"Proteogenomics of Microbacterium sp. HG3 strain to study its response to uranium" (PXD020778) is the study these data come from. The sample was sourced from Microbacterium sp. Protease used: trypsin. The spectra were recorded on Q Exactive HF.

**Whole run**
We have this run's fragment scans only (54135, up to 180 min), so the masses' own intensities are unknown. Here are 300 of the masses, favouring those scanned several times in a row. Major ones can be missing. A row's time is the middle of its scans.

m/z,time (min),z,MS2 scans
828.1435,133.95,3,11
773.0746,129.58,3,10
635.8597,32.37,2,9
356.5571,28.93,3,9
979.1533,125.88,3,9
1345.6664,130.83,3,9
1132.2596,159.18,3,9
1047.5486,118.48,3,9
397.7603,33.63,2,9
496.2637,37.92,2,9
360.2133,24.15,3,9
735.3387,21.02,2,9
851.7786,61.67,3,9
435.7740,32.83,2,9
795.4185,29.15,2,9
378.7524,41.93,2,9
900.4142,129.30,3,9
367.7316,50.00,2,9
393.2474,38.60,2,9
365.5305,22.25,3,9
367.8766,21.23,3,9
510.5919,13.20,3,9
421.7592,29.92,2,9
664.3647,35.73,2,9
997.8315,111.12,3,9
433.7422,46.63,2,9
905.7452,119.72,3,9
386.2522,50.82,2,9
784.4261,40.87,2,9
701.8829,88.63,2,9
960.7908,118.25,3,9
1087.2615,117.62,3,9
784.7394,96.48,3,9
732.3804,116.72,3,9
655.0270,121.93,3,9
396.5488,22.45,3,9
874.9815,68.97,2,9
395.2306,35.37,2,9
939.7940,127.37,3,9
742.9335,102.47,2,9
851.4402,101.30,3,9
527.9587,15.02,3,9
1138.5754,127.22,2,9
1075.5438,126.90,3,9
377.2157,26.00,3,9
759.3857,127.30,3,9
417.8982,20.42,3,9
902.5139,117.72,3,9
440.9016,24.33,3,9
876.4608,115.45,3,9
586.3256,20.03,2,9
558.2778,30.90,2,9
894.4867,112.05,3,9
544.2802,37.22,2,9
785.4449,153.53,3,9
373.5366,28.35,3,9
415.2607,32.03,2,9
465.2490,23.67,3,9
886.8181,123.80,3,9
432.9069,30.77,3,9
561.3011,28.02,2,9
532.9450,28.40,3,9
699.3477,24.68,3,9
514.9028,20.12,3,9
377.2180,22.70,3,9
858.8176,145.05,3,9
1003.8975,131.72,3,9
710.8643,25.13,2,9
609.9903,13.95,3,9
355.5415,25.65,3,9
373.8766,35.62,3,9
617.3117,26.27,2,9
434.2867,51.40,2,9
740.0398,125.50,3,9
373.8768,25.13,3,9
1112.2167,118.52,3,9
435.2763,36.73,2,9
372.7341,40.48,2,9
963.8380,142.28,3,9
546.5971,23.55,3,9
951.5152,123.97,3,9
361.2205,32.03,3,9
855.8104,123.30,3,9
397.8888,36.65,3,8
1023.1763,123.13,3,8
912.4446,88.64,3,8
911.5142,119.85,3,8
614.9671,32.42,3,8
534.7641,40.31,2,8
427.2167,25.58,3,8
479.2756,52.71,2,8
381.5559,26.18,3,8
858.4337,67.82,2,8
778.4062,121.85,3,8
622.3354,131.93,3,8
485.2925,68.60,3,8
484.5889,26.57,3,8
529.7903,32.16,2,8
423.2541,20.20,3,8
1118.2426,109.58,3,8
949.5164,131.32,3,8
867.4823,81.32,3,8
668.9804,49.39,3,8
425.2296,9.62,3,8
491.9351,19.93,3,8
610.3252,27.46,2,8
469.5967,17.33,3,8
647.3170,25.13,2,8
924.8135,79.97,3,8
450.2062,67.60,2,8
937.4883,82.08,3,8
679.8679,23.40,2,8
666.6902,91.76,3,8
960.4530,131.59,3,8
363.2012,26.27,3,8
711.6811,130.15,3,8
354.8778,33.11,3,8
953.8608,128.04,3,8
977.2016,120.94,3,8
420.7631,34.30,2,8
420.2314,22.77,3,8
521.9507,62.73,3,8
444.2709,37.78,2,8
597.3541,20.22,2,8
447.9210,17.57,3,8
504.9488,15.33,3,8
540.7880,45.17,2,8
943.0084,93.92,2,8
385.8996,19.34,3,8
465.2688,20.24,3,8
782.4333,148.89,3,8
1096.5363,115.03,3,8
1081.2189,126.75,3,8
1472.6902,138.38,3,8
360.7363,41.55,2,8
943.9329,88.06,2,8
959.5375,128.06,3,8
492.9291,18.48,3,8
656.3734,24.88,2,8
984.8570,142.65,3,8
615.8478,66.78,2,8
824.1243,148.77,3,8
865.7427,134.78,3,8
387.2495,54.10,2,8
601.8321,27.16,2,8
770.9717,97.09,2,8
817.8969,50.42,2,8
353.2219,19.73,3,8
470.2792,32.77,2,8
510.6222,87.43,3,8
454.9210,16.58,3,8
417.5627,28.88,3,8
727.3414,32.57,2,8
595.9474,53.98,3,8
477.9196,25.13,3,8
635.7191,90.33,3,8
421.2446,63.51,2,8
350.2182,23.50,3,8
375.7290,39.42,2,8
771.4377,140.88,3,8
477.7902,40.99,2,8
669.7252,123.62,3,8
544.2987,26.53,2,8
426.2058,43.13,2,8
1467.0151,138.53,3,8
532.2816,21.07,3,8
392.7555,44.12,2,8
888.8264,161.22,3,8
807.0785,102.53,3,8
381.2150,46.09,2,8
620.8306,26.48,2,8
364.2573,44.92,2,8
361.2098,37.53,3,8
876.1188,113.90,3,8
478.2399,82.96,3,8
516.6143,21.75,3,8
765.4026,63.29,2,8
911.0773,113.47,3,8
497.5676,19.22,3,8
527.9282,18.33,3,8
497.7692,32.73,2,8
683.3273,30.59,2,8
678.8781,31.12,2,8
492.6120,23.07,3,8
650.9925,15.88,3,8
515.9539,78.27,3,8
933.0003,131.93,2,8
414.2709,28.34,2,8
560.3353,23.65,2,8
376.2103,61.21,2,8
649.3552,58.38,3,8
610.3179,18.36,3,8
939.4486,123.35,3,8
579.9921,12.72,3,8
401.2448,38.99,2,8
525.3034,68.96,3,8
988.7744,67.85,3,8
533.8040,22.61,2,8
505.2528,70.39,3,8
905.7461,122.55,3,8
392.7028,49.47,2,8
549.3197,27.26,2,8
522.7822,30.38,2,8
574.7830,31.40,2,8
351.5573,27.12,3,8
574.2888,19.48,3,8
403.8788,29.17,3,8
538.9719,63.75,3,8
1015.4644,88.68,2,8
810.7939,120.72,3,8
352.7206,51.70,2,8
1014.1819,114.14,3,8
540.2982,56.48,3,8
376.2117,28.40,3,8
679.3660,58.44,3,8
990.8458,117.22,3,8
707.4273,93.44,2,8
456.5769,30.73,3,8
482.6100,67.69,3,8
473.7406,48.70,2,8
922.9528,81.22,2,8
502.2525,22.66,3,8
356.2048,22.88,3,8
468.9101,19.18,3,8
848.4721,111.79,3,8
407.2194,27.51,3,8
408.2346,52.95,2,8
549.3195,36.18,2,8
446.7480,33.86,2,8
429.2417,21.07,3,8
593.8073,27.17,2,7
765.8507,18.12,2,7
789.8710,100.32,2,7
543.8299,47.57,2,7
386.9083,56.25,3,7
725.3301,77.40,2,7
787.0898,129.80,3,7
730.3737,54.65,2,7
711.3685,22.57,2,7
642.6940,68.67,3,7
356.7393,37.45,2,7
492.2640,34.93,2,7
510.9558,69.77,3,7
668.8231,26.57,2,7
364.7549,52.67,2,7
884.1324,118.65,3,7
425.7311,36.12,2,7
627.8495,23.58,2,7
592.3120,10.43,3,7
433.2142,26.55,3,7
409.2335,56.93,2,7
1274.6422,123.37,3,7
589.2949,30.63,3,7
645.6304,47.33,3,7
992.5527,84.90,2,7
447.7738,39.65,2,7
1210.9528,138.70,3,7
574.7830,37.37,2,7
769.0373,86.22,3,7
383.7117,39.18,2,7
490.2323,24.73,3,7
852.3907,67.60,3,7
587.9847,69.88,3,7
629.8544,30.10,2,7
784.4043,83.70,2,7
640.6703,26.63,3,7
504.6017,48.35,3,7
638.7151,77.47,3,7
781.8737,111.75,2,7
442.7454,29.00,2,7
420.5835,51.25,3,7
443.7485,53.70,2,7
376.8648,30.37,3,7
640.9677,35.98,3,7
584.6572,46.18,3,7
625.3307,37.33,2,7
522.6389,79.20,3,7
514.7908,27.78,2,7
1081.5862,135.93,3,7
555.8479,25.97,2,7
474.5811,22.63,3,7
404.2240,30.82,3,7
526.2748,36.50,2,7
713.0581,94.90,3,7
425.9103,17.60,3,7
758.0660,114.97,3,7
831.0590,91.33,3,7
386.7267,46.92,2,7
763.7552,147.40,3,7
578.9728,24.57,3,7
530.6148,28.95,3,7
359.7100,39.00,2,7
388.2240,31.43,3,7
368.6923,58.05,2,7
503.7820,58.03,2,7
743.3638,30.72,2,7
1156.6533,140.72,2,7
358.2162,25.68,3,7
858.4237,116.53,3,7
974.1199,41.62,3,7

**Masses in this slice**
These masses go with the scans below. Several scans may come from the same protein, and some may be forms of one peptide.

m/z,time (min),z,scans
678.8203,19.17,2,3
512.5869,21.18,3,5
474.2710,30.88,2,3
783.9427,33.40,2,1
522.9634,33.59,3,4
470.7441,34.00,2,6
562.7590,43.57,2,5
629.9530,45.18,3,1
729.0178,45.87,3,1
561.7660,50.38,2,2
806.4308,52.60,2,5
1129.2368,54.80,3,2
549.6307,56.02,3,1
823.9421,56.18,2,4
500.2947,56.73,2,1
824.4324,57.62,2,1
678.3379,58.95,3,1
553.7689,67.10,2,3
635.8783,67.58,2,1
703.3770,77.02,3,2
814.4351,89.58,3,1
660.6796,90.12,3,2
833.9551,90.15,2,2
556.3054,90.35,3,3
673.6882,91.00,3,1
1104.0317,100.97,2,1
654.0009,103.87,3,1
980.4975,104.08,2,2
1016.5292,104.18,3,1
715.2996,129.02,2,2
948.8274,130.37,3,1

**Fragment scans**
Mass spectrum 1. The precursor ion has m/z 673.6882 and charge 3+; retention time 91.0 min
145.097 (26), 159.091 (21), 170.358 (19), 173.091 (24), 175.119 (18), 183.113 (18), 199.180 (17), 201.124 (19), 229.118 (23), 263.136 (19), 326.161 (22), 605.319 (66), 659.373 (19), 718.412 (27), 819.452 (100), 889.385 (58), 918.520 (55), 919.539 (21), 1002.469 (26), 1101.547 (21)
Peak labels: 263.136 y2+ +PF | 605.319 y4+ +WR | 718.412 y5+ +L | 819.452 y6+ +T | 918.520 y7+ +V | 173.091 b2+ +TA | 889.385 b8+ | 1002.469 b9+ +I | 1101.547 b10+ +V | 145.097 a2+ | 183.113 internal VT-H2O | 201.124 internal VT | 229.118 internal DI | 159.091 W immonium
Top candidate: TATDKQEDIVVTLWRPF (likely); or TATDKQEDLVVTLWRPF (unlikely)
I/L variants: identical fragment masses.

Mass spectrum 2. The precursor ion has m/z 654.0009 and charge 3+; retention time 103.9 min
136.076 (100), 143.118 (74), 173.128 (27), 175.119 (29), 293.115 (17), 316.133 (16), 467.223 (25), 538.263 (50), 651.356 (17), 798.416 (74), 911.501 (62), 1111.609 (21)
Peak labels: 175.119 y1+ +R | 467.223 y3+ +YE | 538.263 y4+ +A | 798.416 y6+ +FI | 911.501 y7+ +L | 1111.609 y9+ +SL | 143.118 a2+ | 293.115 internal YE | 316.133 internal PAM(ox) | 136.076 Y immonium
Top candidate: GIYEAPAM(ox)SLLFIAYER (probable)

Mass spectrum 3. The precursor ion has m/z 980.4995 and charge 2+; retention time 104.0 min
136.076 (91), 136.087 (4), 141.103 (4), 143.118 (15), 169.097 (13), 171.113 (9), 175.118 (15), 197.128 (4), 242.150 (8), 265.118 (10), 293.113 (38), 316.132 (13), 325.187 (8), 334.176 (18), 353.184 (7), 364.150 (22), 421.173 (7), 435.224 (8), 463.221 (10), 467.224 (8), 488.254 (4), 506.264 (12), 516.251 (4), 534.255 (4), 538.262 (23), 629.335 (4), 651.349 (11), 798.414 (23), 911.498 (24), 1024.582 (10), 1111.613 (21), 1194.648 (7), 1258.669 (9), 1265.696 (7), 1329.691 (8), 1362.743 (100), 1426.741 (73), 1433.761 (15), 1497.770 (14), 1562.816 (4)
The same neutral mass as scan 2, at another charge and at about the same time. Shared peaks include scan 2's y1+, y3+, y4+, y6+, y7+ and y9+.
Peak labels: 175.118 y1+ +R | 467.224 y3+ +YE | 538.262 y4+ +A | 651.349 y5+ +I | 798.414 y6+ +F | 911.498 y7+ +L | 1024.582 y8+ +L | 1111.613 y9+ +S | 1329.691 y11+ +AM(ox) | 1426.741 y12+ +P | 1497.770 y13+ +A | 171.113 b2+ +GI | 334.176 b3+ +Y | 463.221 b4+ +E | 534.255 b5+ +A | 1194.648 y10-CH4SO+ | 1265.696 y11-CH4SO+ | 1362.743 y12-CH4SO+ | 1562.816 y14-CH4SO+ | 143.118 a2+ | 435.224 a4+ | 506.264 a5+ | 141.103 internal AP-CO | 169.097 internal AP | 265.118 internal YE-CO | 293.113 internal YE | 316.132 internal PAM(ox) | 364.150 internal YEA | 516.251 internal PAM(ox)SL | 629.335 internal PAM(ox)SLL | 136.076 Y immonium
Top candidate: GIYEAPAM(ox)SLLFIAYER (confident)

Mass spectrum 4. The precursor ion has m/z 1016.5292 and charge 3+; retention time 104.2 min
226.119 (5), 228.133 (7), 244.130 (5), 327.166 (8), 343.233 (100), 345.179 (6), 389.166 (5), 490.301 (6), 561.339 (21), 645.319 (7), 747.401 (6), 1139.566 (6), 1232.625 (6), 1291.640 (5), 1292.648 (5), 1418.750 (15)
Peak labels: 343.233 y3+ +PVK | 490.301 y4+ +F | 561.339 y5+ +A | 1291.640 y11+ | 389.166 b4+ | 645.319 b6+ +KQ | 244.130 internal DK | 327.166 internal TDK-H2O | 345.179 internal TDK | 1292.648 y11+ iso1
Top candidate: TATDKQEDIVVTLWRPFWANDAFPVK (possible)

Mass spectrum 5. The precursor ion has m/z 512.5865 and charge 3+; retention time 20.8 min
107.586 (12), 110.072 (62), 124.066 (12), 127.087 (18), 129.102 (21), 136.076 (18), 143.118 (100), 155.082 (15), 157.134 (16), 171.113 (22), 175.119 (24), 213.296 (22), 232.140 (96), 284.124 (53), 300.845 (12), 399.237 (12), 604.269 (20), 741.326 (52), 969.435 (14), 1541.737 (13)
Peak labels: 175.119 y1+ +R | 232.140 y2+ +G | 604.269 y5+ +EQD | 741.326 y6+ +H | 969.435 y8+ +EV | 171.113 b2+ +AV | 143.118 a2+ | 127.087 internal PG-CO | 155.082 internal PG | 284.124 internal PGE | 110.072 H immonium
Top candidate: AVPGEIEVHEQDGR (probable)

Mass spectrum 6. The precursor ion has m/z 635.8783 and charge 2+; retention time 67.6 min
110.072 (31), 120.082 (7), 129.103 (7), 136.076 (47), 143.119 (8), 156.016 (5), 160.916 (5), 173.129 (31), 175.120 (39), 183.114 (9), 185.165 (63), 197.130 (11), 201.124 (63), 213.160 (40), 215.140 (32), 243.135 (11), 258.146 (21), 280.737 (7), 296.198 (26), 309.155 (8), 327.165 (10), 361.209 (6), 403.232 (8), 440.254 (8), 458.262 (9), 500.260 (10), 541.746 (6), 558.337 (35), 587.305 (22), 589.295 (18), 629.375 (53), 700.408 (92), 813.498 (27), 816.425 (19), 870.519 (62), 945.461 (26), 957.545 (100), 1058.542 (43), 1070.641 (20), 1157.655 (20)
Peak labels: 175.120 y1+ +R | 558.337 y5+ | 629.375 y6+ +A | 700.408 y7+ +A | 813.498 y8+ +L | 870.519 y9+ +G | 957.545 y10+ +S | 1070.641 y11+ +L | 201.124 b2+ +IS | 458.262 b5+ +LSG | 183.114 b2-H2O+ | 296.198 b3-H2O+ | 440.254 b5-H2O+ | 173.129 a2+ | 258.146 internal LSG
Top candidate: ISLSGLAAANVVR (confident)
Probably co-isolated: LVLENLADVER (2+, m/z 635.85): 213.160 b2+ | 403.232 y3+ | 589.295 y5+ | 816.425 y7+ | 945.461 y8+

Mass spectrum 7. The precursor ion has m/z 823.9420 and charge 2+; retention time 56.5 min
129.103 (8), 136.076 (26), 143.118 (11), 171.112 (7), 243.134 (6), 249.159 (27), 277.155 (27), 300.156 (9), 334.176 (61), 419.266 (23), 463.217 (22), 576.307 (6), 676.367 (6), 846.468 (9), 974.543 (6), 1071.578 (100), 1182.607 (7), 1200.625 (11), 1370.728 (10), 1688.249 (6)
Peak labels: 676.367 y6+ | 846.468 y8+ +GL | 1071.578 y11+ +PGA | 1200.625 y12+ +E | 1370.728 y14+ +GI | 277.155 b2+ +IY | 334.176 b3+ +G | 576.307 b5+ +IE | 129.103 y1-H2O+ | 1182.607 y12-H2O+ | 249.159 a2+ | 143.118 internal GI-CO | 171.112 internal GI | 243.134 internal IE | 300.156 internal GIE | 463.217 internal YGIE | 136.076 Y immonium
Top candidate: IYGIEPGAGLTAQTQK (probable)

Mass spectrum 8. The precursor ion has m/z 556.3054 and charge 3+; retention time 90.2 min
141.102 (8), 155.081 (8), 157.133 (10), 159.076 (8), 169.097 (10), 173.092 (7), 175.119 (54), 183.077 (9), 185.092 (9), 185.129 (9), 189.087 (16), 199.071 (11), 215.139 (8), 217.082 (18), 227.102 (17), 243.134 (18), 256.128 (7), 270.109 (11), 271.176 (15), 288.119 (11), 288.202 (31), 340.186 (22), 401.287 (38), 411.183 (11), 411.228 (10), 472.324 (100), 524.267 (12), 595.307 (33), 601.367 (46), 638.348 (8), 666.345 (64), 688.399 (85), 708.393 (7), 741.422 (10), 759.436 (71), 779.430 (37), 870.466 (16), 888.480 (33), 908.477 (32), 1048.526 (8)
Peak labels: 175.119 y1+ +R | 288.202 y2+ +I | 401.287 y3+ +I | 472.324 y4+ +A | 601.367 y5+ +E | 688.399 y6+ +S | 759.436 y7+ +A | 888.480 y8+ +E | 169.097 b2+ +AP | 256.128 b3+ +S | 595.307 b6+ +PEL | 666.345 b7+ +A | 779.430 b8+ +L | 908.477 b9+ +E | 271.176 y2-NH3+ | 741.422 y7-H2O+ | 870.466 y8-H2O+ | 1048.526 b11-H2O+ | 141.102 a2+ | 638.348 a7+ | 157.133 internal LA-CO | 159.076 internal AS | 185.092 internal PS | 185.129 internal LA | 189.087 internal SE-CO | 199.071 internal SE-H2O | 215.139 internal EL-CO | 217.082 internal SE | 227.102 internal PE | 243.134 internal EL | 270.109 internal EAS-H2O | 288.119 internal EAS | 340.186 internal PEL
Top candidate: APSPELALEASEAIIR (possible); or APSPELAIEASEAIIR (possible)
I/L variants: identical fragment masses.

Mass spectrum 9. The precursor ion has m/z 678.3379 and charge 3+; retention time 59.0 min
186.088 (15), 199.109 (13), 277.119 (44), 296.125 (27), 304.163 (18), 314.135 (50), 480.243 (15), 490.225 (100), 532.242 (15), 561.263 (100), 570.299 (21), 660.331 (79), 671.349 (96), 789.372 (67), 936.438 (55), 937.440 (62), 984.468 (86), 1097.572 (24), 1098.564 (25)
Peak labels: 304.163 y2+ +RE | 490.225 y4+ +GE | 561.263 y5+ +A | 660.331 y6+ +V | 789.372 y7+ +E | 936.438 y8+ +F | 570.299 b6+ | 671.349 b7+ +T | 984.468 b10+ +PTD | 1097.572 b11+ +I | 199.109 internal TP | 277.119 internal FE | 296.125 internal PTD-H2O | 314.135 internal PTD | 937.440 y8+ iso1
Top candidate: RAAAAETPTDIFEVAGERE (confident)

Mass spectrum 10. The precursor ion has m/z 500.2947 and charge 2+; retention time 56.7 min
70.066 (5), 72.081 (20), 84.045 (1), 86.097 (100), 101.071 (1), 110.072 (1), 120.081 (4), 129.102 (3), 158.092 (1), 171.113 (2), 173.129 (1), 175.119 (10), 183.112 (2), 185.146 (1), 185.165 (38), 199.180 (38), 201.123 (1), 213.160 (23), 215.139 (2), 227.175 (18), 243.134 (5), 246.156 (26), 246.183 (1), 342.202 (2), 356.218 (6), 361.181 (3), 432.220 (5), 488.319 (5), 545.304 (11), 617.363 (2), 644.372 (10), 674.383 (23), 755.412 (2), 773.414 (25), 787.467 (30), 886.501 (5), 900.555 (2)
Peak labels: 175.119 y1+ +R | 246.156 y2+ +A | 361.181 y3+ +D | 432.220 y4+ +A | 545.304 y5+ +L | 644.372 y6+ +V | 773.414 y7+ +E | 886.501 y8+ +L | 227.175 b2+ +IL | 356.218 b3+ +E | 158.092 y1-NH3+ | 199.180 a2+ | 215.139 internal LE-CO | 243.134 internal LE | 342.202 internal LEV | 72.081 V immonium | 84.045 E-H2O immonium | 86.097 L/I immonium
Top candidate: ILEVLADAR (confident)
Probably co-isolated: VLLGETVLR (2+, m/z 500.31): 213.160 b2+ | 488.319 y4+ | 617.363 y5+ | 674.383 y6+ | 787.467 y7+ | 900.555 y8+

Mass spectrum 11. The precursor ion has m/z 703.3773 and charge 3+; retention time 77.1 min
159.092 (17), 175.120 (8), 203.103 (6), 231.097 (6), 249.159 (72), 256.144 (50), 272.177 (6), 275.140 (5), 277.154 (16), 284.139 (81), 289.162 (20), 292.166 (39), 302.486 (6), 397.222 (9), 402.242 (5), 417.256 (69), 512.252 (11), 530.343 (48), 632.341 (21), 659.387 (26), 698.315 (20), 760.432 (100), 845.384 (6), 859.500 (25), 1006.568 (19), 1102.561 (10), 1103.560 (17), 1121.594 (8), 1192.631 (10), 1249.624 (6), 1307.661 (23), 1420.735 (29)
Peak labels: 417.256 y4+ | 530.343 y5+ +L | 659.387 y6+ +E | 760.432 y7+ +T | 859.500 y8+ +V | 1006.568 y9+ +F | 1121.594 y10+ +D | 1192.631 y11+ +A | 1307.661 y12+ +D | 1420.735 y13+ +L | 277.154 b2+ +IY | 1102.561 b9+ | 1249.624 b10+ +F | 249.159 a2+ | 203.103 internal TE-CO | 231.097 internal TE | 256.144 internal PW-CO | 284.139 internal PW | 292.166 internal YK | 397.222 internal PWL | 512.252 internal PWLD | 698.315 internal PWLDAD | 159.092 W immonium
Top candidate: IYKPWLDADFVTELGGRK (confident)

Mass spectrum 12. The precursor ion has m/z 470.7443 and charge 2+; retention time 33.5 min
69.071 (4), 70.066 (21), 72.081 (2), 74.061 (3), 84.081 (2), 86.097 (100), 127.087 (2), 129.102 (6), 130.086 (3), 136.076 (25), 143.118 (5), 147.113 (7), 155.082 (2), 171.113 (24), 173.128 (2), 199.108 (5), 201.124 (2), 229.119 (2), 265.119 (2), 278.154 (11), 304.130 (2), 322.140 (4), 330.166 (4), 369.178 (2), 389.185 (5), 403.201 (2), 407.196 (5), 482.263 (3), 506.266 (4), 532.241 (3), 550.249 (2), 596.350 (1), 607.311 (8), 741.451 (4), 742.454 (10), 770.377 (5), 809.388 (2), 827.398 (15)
Peak labels: 147.113 y1+ +K | 278.154 y2+ +M | 407.196 y3+ +E | 506.266 y4+ +V | 607.311 y5+ +T | 770.377 y6+ +Y | 827.398 y7+ +G | 171.113 b2+ +IG | 129.102 y1-H2O+ | 130.086 y1-NH3+ | 389.185 y3-H2O+ | 809.388 y7-H2O+ | 143.118 a2+ | 173.128 internal TV-CO | 201.124 internal TV | 229.119 internal VE | 265.119 internal YT | 304.130 internal GYT-H2O | 322.140 internal GYT | 330.166 internal TVE | 72.081 V immonium | 74.061 T immonium | 84.081 K-NH3 immonium | 86.097 L/I immonium | 136.076 Y immonium
Top candidate: IGYTVEMK (confident)

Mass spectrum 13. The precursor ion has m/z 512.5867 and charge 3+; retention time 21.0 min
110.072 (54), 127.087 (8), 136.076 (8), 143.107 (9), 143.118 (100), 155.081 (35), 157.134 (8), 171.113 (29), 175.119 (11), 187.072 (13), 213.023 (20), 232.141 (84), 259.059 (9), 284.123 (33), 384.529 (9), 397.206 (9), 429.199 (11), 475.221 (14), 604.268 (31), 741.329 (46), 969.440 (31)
Same precursor as scan 5 and at about the same time. The peaks in common include that scan's b2+, y1+, y2+, y5+, y6+ and y8+.
Peak labels: 175.119 y1+ +R | 232.141 y2+ +G | 475.221 y4+ +QD | 604.268 y5+ +E | 741.329 y6+ +H | 969.440 y8+ +EV | 171.113 b2+ +AV | 143.118 a2+ | 127.087 internal PG-CO | 155.081 internal PG | 187.072 internal GE | 284.123 internal PGE | 397.206 internal PGEI | 429.199 internal GEIE | 110.072 H immonium
Top candidate: AVPGEIEVHEQDGR (confident)

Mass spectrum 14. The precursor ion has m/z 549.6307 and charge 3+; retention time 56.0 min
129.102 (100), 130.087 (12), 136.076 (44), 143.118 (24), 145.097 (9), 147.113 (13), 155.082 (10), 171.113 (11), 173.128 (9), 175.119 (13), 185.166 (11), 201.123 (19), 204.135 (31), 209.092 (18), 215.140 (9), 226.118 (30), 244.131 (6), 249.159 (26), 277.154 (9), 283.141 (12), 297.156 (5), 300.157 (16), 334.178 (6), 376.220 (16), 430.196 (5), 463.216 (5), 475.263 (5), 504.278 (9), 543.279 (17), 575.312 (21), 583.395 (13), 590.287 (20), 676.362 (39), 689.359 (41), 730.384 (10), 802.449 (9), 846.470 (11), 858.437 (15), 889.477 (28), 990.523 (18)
The same neutral mass as scan 7, at another charge and at about the same time. Shared peaks include that scan's b2+, b3+, y6+ and y8+.
Peak labels: 147.113 y1+ +K | 376.220 y3+ +TQ | 504.278 y4+ +Q | 575.312 y5+ +A | 676.362 y6+ +T | 846.470 y8+ +GL | 277.154 b2+ +IY | 334.178 b3+ +G | 730.384 b7+ | 858.437 b9+ +AG | 129.102 y1-H2O+ | 130.087 y1-NH3+ | 244.131 y4-NH3++ | 249.159 a2+ | 226.118 internal PGA | 283.141 internal PGAG | 300.157 internal GIE | 463.216 internal YGIE | 136.076 Y immonium
Top candidate: IYGIEPGAGLTAQTQK (confident)
Probably co-isolated: DKADILTSLVDRDGK (3+, m/z 549.30): 204.135 y2+ | 430.196 b4+ | 475.263 y4+ | 543.279 b5+ | 590.287 y5+ | 689.359 y6+ | 802.449 y7+ | 889.477 y8+ | 990.523 y9+

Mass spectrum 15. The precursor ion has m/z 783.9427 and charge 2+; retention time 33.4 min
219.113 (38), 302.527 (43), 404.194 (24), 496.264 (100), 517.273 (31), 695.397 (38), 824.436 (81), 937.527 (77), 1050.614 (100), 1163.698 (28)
Peak labels: 496.264 y4+ | 695.397 y6+ +AK | 824.436 y7+ +E | 937.527 y8+ +I | 1050.614 y9+ +L | 1163.698 y10+ +I | 219.113 b2+ +AF | 404.194 b4+ +GQ | 517.273 b5+ +I
Top candidate: AFGQILIEAKPHSR (confident)

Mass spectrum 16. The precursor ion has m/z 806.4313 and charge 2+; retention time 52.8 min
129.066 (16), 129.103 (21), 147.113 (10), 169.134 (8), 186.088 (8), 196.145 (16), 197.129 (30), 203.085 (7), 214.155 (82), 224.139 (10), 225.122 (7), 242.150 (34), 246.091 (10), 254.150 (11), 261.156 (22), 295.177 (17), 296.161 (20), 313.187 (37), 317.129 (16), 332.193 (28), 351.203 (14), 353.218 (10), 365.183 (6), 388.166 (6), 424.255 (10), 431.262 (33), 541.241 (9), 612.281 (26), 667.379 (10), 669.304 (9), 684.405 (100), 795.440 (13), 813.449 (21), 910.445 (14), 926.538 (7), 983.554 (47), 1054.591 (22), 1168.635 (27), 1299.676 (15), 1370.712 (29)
Peak labels: 147.113 y1+ +K | 261.156 y2+ +N | 332.193 y3+ +A | 431.262 y4+ +V | 684.405 y7+ +PGV | 813.449 y8+ +E | 926.538 y9+ +L | 983.554 y10+ +G | 1054.591 y11+ +A | 1168.635 y12+ +N | 1299.676 y13+ +M | 1370.712 y14+ +A | 242.150 b2+ +QI | 313.187 b3+ +A | 129.103 y1-H2O+ | 667.379 y7-NH3+ | 795.440 y8-H2O+ | 224.139 b2-H2O+ | 225.122 b2-NH3+ | 295.177 b3-H2O+ | 296.161 b3-NH3+ | 541.241 b5-NH3+ | 612.281 b6-NH3+ | 669.304 b7-NH3+ | 910.445 b9-H2O+ | 214.155 a2+ | 129.066 internal AG | 186.088 internal NA | 203.085 internal AM | 246.091 internal MN | 254.150 internal PGV | 317.129 internal AMN | 353.218 internal PGVV | 388.166 internal AMNA | 424.255 internal PGVVA
Top candidate: QIAMNAGLEPGVVANK (confident)

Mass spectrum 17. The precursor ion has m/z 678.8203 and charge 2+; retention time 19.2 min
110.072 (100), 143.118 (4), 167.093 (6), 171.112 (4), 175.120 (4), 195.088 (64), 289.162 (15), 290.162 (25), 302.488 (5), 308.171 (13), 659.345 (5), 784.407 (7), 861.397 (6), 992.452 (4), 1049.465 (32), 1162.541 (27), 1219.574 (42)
Peak labels: 175.120 y1+ +R | 289.162 y2+ +N | 659.345 y5+ +QIE | 861.397 y7+ +SD | 992.452 y8+ +M | 1049.465 y9+ +G | 1162.541 y10+ +L | 1219.574 y11+ +G | 195.088 b2+ +HG | 308.171 b3+ +L | 290.162 b3-H2O+ | 167.093 a2+ | 143.118 internal GL-CO | 171.112 internal GL | 110.072 H immonium
Top candidate: HGLGMSDQIENR (confident)

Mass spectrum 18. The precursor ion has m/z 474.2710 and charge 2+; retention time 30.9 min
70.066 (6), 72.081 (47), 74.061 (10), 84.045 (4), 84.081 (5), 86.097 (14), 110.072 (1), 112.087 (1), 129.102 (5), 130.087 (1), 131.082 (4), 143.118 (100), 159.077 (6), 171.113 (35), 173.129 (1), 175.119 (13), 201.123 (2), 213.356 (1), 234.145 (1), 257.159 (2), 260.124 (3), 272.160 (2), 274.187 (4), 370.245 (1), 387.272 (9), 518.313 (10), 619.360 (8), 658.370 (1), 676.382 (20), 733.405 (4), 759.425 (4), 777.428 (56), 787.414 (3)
Peak labels: 175.119 y1+ +R | 274.187 y2+ +V | 387.272 y3+ +L | 518.313 y4+ +M | 619.360 y5+ +T | 676.382 y6+ +G | 777.428 y7+ +T | 171.113 b2+ +AV | 272.160 b3+ +T | 257.159 y2-NH3+ | 370.245 y3-NH3+ | 658.370 y6-H2O+ | 759.425 y7-H2O+ | 143.118 a2+ | 131.082 internal TG-CO | 159.077 internal TG | 173.129 internal VT-CO | 201.123 internal VT | 260.124 internal TGT | 72.081 V immonium | 74.061 T immonium | 86.097 L/I immonium | 112.087 R-NH3 immonium
Top candidate: AVTGTMLVR (confident)

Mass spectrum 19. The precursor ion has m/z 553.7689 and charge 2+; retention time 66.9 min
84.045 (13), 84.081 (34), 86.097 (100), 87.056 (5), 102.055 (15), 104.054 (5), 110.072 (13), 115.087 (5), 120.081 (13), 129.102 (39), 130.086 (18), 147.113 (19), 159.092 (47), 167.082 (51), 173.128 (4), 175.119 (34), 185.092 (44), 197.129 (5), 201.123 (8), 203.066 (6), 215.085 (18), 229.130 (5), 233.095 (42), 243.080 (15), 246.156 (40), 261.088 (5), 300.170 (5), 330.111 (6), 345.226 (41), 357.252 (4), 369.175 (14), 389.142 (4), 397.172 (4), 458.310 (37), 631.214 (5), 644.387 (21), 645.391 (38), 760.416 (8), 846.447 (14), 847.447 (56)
Peak labels: 175.119 y1+ +R | 246.156 y2+ +A | 345.226 y3+ +V | 458.310 y4+ +L | 644.387 y5+ +W | 846.447 y7+ +SD | 261.088 b2+ +EM | 229.130 y2-NH3+ | 243.080 b2-H2O+ | 330.111 b3-H2O+ | 631.214 b5-H2O+ | 102.055 a1+ | 233.095 a2+ | 203.066 internal SD | 300.170 internal WL | 84.045 E-H2O immonium | 86.097 L/I immonium | 104.054 M immonium | 159.092 W immonium
Top candidate: EMSDWLVAR (confident)

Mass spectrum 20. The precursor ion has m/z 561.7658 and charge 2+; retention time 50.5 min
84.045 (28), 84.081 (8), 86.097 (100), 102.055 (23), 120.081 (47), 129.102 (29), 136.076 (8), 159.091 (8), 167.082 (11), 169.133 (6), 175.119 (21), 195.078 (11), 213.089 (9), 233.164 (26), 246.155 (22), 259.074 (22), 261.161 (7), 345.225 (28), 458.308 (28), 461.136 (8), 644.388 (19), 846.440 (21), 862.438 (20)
Compared with scan 19, the neutral mass is about 15.99 Da heavier. The peaks in common include scan 19's y1+, y2+, y3+, y4+, y5+ and y7+.
Peak labels: 175.119 y1+ +R | 246.155 y2+ +A | 345.225 y3+ +V | 458.308 y4+ +L | 644.388 y5+ +W | 846.440 y7+ +SD | 213.089 b2-CH4SO+ | 259.074 b2-H2O+ | 461.136 b4-H2O+ | 102.055 a1+ | 84.045 E-H2O immonium | 86.097 L/I immonium | 159.091 W immonium
Top candidate: EM(ox)SDWLVAR (confident)

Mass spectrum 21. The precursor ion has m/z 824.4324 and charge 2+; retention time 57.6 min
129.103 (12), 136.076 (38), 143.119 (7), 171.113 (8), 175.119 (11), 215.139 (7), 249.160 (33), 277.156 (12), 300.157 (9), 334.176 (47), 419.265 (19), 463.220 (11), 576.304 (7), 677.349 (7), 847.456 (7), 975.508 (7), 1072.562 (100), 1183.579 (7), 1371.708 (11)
Peak labels: 677.349 y6+ | 847.456 y8+ +GL | 975.508 y10+ +GA | 1371.708 y14+ | 277.156 b2+ +IY | 334.176 b3+ +G | 576.304 b5+ +IE | 1072.562 b11+ | 129.103 y1-H2O+ | 1183.579 y12-H2O+ | 249.160 a2+ | 143.119 internal GI-CO | 171.113 internal GI | 215.139 internal LT | 300.157 internal GIE | 463.220 internal YGIE | 136.076 Y immonium
Top candidate: IYGIEPGAGLTAQTQ(deam)K (possible); or IYGIEPGAGLTAQ(deam)TQK (possible)
Positional isomers that this scan does not fully resolve.

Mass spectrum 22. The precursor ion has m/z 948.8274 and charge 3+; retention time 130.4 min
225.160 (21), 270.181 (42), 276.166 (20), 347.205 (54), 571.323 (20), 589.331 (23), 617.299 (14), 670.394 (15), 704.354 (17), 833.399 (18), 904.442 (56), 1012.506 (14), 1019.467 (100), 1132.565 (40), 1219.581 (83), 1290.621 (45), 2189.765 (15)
Peak labels: 276.166 y2+ +TR | 347.205 y3+ +A | 589.331 y5+ +EL | 704.354 y6+ +D | 833.399 y7+ +E | 904.442 y8+ +A | 1019.467 y9+ +D | 1132.565 y10+ +L | 1219.581 y11+ +S | 1290.621 y12+ +A | 270.181 b3+ +VAV | 571.323 b6+ +PFG | 670.394 b7+ +V
Top candidate: VAVPFGVTDLAQTAALASLDAEDELATR (probable)

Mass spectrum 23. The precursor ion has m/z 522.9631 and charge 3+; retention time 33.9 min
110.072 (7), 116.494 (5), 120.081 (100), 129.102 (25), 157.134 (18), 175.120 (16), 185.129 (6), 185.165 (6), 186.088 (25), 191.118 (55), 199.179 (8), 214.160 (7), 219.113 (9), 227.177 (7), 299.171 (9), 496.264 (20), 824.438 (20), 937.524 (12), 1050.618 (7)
Same neutral mass as scan 15, at another charge and at about the same time. Shared peaks include that scan's b2+, y4+, y7+, y8+ and y9+.
Peak labels: 175.120 y1+ +R | 496.264 y4+ +PHS | 824.438 y7+ +EAK | 937.524 y8+ +I | 1050.618 y9+ +L | 219.113 b2+ +AF | 191.118 a2+ | 186.088 internal GQ | 199.179 internal IL-CO | 227.177 internal IL | 299.171 internal GQI | 110.072 H immonium | 120.081 F immonium
Top candidate: AFGQILIEAKPHSR (probable)

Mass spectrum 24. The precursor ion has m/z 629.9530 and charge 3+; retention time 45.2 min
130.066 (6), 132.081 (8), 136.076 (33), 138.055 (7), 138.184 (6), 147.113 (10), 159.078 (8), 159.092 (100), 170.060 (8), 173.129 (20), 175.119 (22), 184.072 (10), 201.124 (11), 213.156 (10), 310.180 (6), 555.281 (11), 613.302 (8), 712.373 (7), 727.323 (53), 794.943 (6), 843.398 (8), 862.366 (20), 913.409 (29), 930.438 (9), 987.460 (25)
Peak labels: 147.113 y1+ +K | 310.180 y2+ +Y | 555.281 y5+ +GST | 727.323 y7+ +GD | 913.409 y8+ +W | 862.366 b8+ | 136.076 Y immonium | 159.092 W immonium
Top candidate: AM(ox)KEDGVDIWGDGSTYK (probable)

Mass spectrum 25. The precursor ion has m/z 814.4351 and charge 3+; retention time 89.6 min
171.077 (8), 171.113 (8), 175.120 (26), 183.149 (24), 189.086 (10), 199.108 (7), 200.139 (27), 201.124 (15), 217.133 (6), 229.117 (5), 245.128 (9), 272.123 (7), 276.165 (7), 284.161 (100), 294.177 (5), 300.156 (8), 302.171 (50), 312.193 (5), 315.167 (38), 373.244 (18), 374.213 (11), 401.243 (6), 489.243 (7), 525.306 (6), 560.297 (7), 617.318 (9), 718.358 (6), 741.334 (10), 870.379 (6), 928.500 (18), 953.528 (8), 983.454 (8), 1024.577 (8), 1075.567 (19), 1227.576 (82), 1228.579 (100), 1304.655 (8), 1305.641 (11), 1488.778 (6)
Peak labels: 175.120 y1+ +R | 276.165 y2+ +T | 560.297 y4+ +HF | 617.318 y5+ +G | 718.358 y6+ +T | 928.500 y8+ +LP | 1075.567 y9+ +F | 1304.655 y11+ +ND | 1488.778 y13+ +AL | 200.139 b2+ +AK | 315.167 b3+ +D | 525.306 b5+ +PI | 953.528 b9+ | 1024.577 b10+ +A | 300.156 y5-H2O++ | 312.193 internal PIT
Top candidate: AKDPITVDLALNDFLPTGHFTR (confident)

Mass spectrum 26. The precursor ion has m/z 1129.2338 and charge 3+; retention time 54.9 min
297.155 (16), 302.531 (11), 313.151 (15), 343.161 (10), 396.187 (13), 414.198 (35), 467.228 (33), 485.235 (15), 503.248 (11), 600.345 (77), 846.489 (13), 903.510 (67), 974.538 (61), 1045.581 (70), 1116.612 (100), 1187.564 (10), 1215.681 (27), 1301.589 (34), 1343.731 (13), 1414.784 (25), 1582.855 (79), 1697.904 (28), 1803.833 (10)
Peak labels: 600.345 y5+ | 846.489 y7+ +FV | 903.510 y8+ +G | 974.538 y9+ +A | 1045.581 y10+ +A | 1116.612 y11+ +A | 1215.681 y12+ +V | 1343.731 y13+ +Q | 1414.784 y14+ +A | 1582.855 y16+ +PA | 1697.904 y17+ +D | 503.248 b6+ | 1803.833 b18+ | 313.151 b4-H2O+ | 414.198 b5-H2O+ | 485.235 b6-H2O+
Top candidate: AASTTAPSEAQHTNAHIDPAAQVAAAGFVPVQTR (probable)

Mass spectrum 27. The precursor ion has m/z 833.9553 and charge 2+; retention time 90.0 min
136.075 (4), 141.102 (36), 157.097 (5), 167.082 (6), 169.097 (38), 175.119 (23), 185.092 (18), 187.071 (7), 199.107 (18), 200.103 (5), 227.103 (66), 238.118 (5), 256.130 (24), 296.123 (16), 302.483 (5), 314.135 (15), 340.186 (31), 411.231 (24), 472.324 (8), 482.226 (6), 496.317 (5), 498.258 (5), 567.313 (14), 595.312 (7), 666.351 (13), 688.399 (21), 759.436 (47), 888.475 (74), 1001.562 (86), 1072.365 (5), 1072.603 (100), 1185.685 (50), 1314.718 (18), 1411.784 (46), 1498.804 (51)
Peak labels: 175.119 y1+ +R | 472.324 y4+ +AII | 688.399 y6+ +SE | 759.436 y7+ +A | 888.475 y8+ +E | 1001.562 y9+ +L | 1072.603 y10+ +A | 1185.685 y11+ +L | 1314.718 y12+ +E | 1411.784 y13+ +P | 1498.804 y14+ +S | 169.097 b2+ +AP | 256.130 b3+ +S | 482.226 b5+ +PE | 595.312 b6+ +L | 666.351 b7+ +A | 238.118 b3-H2O+ | 141.102 a2+ | 567.313 a6+ | 157.097 internal PS-CO | 167.082 internal PS-H2O | 185.092 internal PS | 199.107 internal PE-CO | 227.103 internal PE | 296.123 internal SPE-H2O | 314.135 internal SPE | 340.186 internal PEL
Top candidate: APSPELALEASEAIIR (possible); or APSPELAIEASEAIIR (possible)
I/L variants: identical fragment masses.

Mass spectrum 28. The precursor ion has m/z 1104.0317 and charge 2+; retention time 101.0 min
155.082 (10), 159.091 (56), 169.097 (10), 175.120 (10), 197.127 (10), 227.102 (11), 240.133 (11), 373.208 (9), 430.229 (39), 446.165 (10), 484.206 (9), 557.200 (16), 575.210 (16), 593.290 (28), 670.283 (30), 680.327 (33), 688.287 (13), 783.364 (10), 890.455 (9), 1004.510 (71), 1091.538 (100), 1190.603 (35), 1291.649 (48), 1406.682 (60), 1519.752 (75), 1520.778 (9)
Peak labels: 373.208 y3+ +PEK | 430.229 y4+ +G | 593.290 y5+ +Y | 680.327 y6+ +S | 1004.510 y9+ +PNL | 1091.538 y10+ +S | 1190.603 y11+ +V | 1291.649 y12+ +T | 1406.682 y13+ +D | 1519.752 y14+ +L | 575.210 b5+ | 688.287 b6+ +I | 557.200 b5-H2O+ | 670.283 b6-H2O+ | 783.364 b7-H2O+ | 155.082 internal GP | 227.102 internal PE | 159.091 W immonium
Top candidate: GDDWTILDTVSPNLSYGPEK (confident)

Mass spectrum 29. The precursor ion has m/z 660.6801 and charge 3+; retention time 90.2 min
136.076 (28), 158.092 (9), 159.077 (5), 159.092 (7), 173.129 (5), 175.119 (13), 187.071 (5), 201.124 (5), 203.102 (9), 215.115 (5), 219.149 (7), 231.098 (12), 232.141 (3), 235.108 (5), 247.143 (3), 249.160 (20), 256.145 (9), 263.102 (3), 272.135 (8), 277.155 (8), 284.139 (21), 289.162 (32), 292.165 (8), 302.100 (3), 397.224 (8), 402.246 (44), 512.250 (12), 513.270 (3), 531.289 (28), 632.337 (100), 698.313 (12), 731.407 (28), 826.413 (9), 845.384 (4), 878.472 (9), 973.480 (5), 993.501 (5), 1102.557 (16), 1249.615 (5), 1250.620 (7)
Against scan 11, this peptide measures about 128.09 Da lighter. Shared peaks include that scan's b2+, b9+ and b10+. Moved by the same mass: that scan's y4+ to 289.162 (y3+ here), y5+ to 402.246 (y4+ here), y6+ to 531.289 (y5+ here), y7+ to 632.337 (y6+ here), y8+ to 731.407 (y7+ here).
Peak labels: 175.119 y1+ +R | 232.141 y2+ +G | 289.162 y3+ +G | 402.246 y4+ +L | 531.289 y5+ +E | 632.337 y6+ +T | 731.407 y7+ +V | 878.472 y8+ +F | 993.501 y9+ +D | 277.155 b2+ +IY | 1102.557 b9+ | 1249.615 b10+ +F | 158.092 y1-NH3+ | 215.115 y2-NH3+ | 272.135 y3-NH3+ | 249.160 a2+ | 159.077 internal DA-CO | 173.129 internal VT-CO | 187.071 internal DA | 201.124 internal VT | 203.102 internal TE-CO | 219.149 internal FV-CO | 231.098 internal TE | 235.108 internal DF-CO | 247.143 internal FV | 256.145 internal PW-CO | 263.102 internal DF | 284.139 internal PW | 292.165 internal YK | 302.100 internal DAD | 397.224 internal PWL | 512.250 internal PWLD | 698.313 internal PWLDAD | 136.076 Y immonium | 159.092 W immonium | 1250.620 b10+ iso1
Top candidate: IYKPWLDADFVTELGGR (confident)

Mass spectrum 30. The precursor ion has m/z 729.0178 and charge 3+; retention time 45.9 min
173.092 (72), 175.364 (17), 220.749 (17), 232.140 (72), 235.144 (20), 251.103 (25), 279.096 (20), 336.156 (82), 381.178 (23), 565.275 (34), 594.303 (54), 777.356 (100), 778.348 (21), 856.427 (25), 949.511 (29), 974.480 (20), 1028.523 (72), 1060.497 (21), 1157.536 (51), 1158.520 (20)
Peak labels: 232.140 y2+ +GR | 565.275 y5+ +AFD | 777.356 y7+ +PD | 1157.536 y11+ | 173.092 b2+ +TA | 336.156 b3+ +Y | 1028.523 b10+ | 381.178 internal DPPA | 594.303 internal PRPAGD
Top candidate: TAYVPRPAGDPPADPDAFDGR (probable)

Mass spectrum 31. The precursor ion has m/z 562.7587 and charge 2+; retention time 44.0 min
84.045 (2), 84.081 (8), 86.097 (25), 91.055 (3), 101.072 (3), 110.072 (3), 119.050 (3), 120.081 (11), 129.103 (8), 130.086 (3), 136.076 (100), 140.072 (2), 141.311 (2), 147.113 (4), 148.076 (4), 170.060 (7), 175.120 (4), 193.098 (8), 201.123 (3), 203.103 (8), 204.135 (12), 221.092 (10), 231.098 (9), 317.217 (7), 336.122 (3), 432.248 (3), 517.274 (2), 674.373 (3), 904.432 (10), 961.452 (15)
Peak labels: 147.113 y1+ +K | 204.135 y2+ +G | 317.217 y3+ +L | 432.248 y4+ +D | 674.373 y6+ +IE | 904.432 y8+ +DD | 961.452 y9+ +G | 221.092 b2+ +YG | 336.122 b3+ +D | 129.103 y1-H2O+ | 130.086 y1-NH3+ | 193.098 a2+ | 84.045 E-H2O immonium | 84.081 K-NH3 immonium | 86.097 L/I immonium | 136.076 Y immonium
Top candidate: YGDDIEDLGK (confident)

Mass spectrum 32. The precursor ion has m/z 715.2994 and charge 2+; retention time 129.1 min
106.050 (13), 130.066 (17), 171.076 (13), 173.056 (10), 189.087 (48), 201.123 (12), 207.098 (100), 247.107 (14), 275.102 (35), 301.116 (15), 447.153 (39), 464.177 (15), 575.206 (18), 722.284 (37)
Peak labels: 106.050 y1+ +S | 207.098 y2+ +T | 275.102 b2+ +(pyro)-QY | 447.153 b4+ +GD | 575.206 b5+ +Q | 722.284 b6+ +F | 189.087 y2-H2O+ | 247.107 a2+ | 173.056 internal GD | 201.123 internal TV | 301.116 internal GDQ | 464.177 internal YGDQ
Top candidate: (pyro)-QYGDQFDWTVTS (confident)

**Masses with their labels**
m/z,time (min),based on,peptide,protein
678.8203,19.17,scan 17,HGLGMSDQIENR,argG
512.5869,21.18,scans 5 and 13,AVPGEIEVHEQDGR,-
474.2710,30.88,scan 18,AVTGTMLVR,argG
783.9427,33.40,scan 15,AFGQILIEAKPHSR,-
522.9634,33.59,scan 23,AFGQILIEAKPHSR,-
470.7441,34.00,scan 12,IGYTVEMK,Glycine betaine ABC transporter substrate-binding protein (A0AAD3WZC9)
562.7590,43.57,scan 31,YGDDIEDLGK,Glycine betaine ABC transporter substrate-binding protein (A0AAD3WZC9)
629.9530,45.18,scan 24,AM(ox)KEDGVDIWGDGSTYK,argG
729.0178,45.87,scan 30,TAYVPRPAGDPPADPDAFDGR,-
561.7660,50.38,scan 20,EM(ox)SDWLVAR,argG
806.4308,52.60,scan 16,QIAMNAGLEPGVVANK,-
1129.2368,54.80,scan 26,AASTTAPSEAQHTNAHIDPAAQVAAAGFVPVQTR,-
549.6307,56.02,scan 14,IYGIEPGAGLTAQTQK,Glycine betaine ABC transporter substrate-binding protein (A0AAD3WZC9)
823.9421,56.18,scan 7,IYGIEPGAGLTAQTQK,Glycine betaine ABC transporter substrate-binding protein (A0AAD3WZC9)
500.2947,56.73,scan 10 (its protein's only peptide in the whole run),ILEVLADAR,IclR family transcriptional regulator (A0ACD4B9I3) (rests on one peptide)
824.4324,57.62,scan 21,IYGIEPGAGLTAQTQ(deam)K (site uncertain),Glycine betaine ABC transporter substrate-binding protein (A0AAD3WZC9)
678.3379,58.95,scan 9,RAAAAETPTDIFEVAGERE,-
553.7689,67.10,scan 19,EMSDWLVAR,argG
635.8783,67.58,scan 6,ISLSGLAAANVVR,-
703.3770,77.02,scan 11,IYKPWLDADFVTELGGRK,argG
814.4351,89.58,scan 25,AKDPITVDLALNDFLPTGHFTR,-
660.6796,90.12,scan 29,IYKPWLDADFVTELGGR,argG
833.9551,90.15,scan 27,APSPELALEASEAIIR (I or L uncertain),Bifunctional 4-hydroxy-2-oxoglutarate aldolase/2-dehydro-3-deoxy-phosphogluconate aldolase (A0AAD3X324)
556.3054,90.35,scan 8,APSPELALEASEAIIR (I or L uncertain),Bifunctional 4-hydroxy-2-oxoglutarate aldolase/2-dehydro-3-deoxy-phosphogluconate aldolase (A0AAD3X324)
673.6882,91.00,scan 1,TATDKQEDIVVTLWRPF (I or L uncertain),Glycine betaine ABC transporter substrate-binding protein (A0AAD3WZC9)
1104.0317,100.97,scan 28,GDDWTILDTVSPNLSYGPEK,argG
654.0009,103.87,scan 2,GIYEAPAM(ox)SLLFIAYER,argG
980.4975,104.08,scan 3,GIYEAPAM(ox)SLLFIAYER,argG
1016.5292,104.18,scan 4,TATDKQEDIVVTLWRPFWANDAFPVK (uncertain),"Glycine betaine ABC transporter substrate-binding protein (A0AAD3WZC9), if the peptide is right"
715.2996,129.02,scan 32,(pyro)-QYGDQFDWTVTS,Glycine betaine ABC transporter substrate-binding protein (A0AAD3WZC9)
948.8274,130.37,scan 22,VAVPFGVTDLAQTAALASLDAEDELATR,-

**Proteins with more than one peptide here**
- Scans 1, 7, 12, 14, 21, 31 and 32: 5 peptides of Glycine betaine ABC transporter substrate-binding protein (F6W70_16165, A0AAD3WZC9, Microbacterium maritypicum). These scans cover residues 67-74, 110-119, 153-168, 195-211 and 290-301 of its 301 residues. Scan 4 may belong here too.
- Scans 2, 3, 11, 17, 18, 19, 20, 24, 28 and 29: 8 peptides of Argininosuccinate synthase (argG, A0ACD4B6H0, Microbacterium maritypicum). These scans cover residues 108-133, 153-179, 271-282, 290-306 and 367-386 of its 481 residues.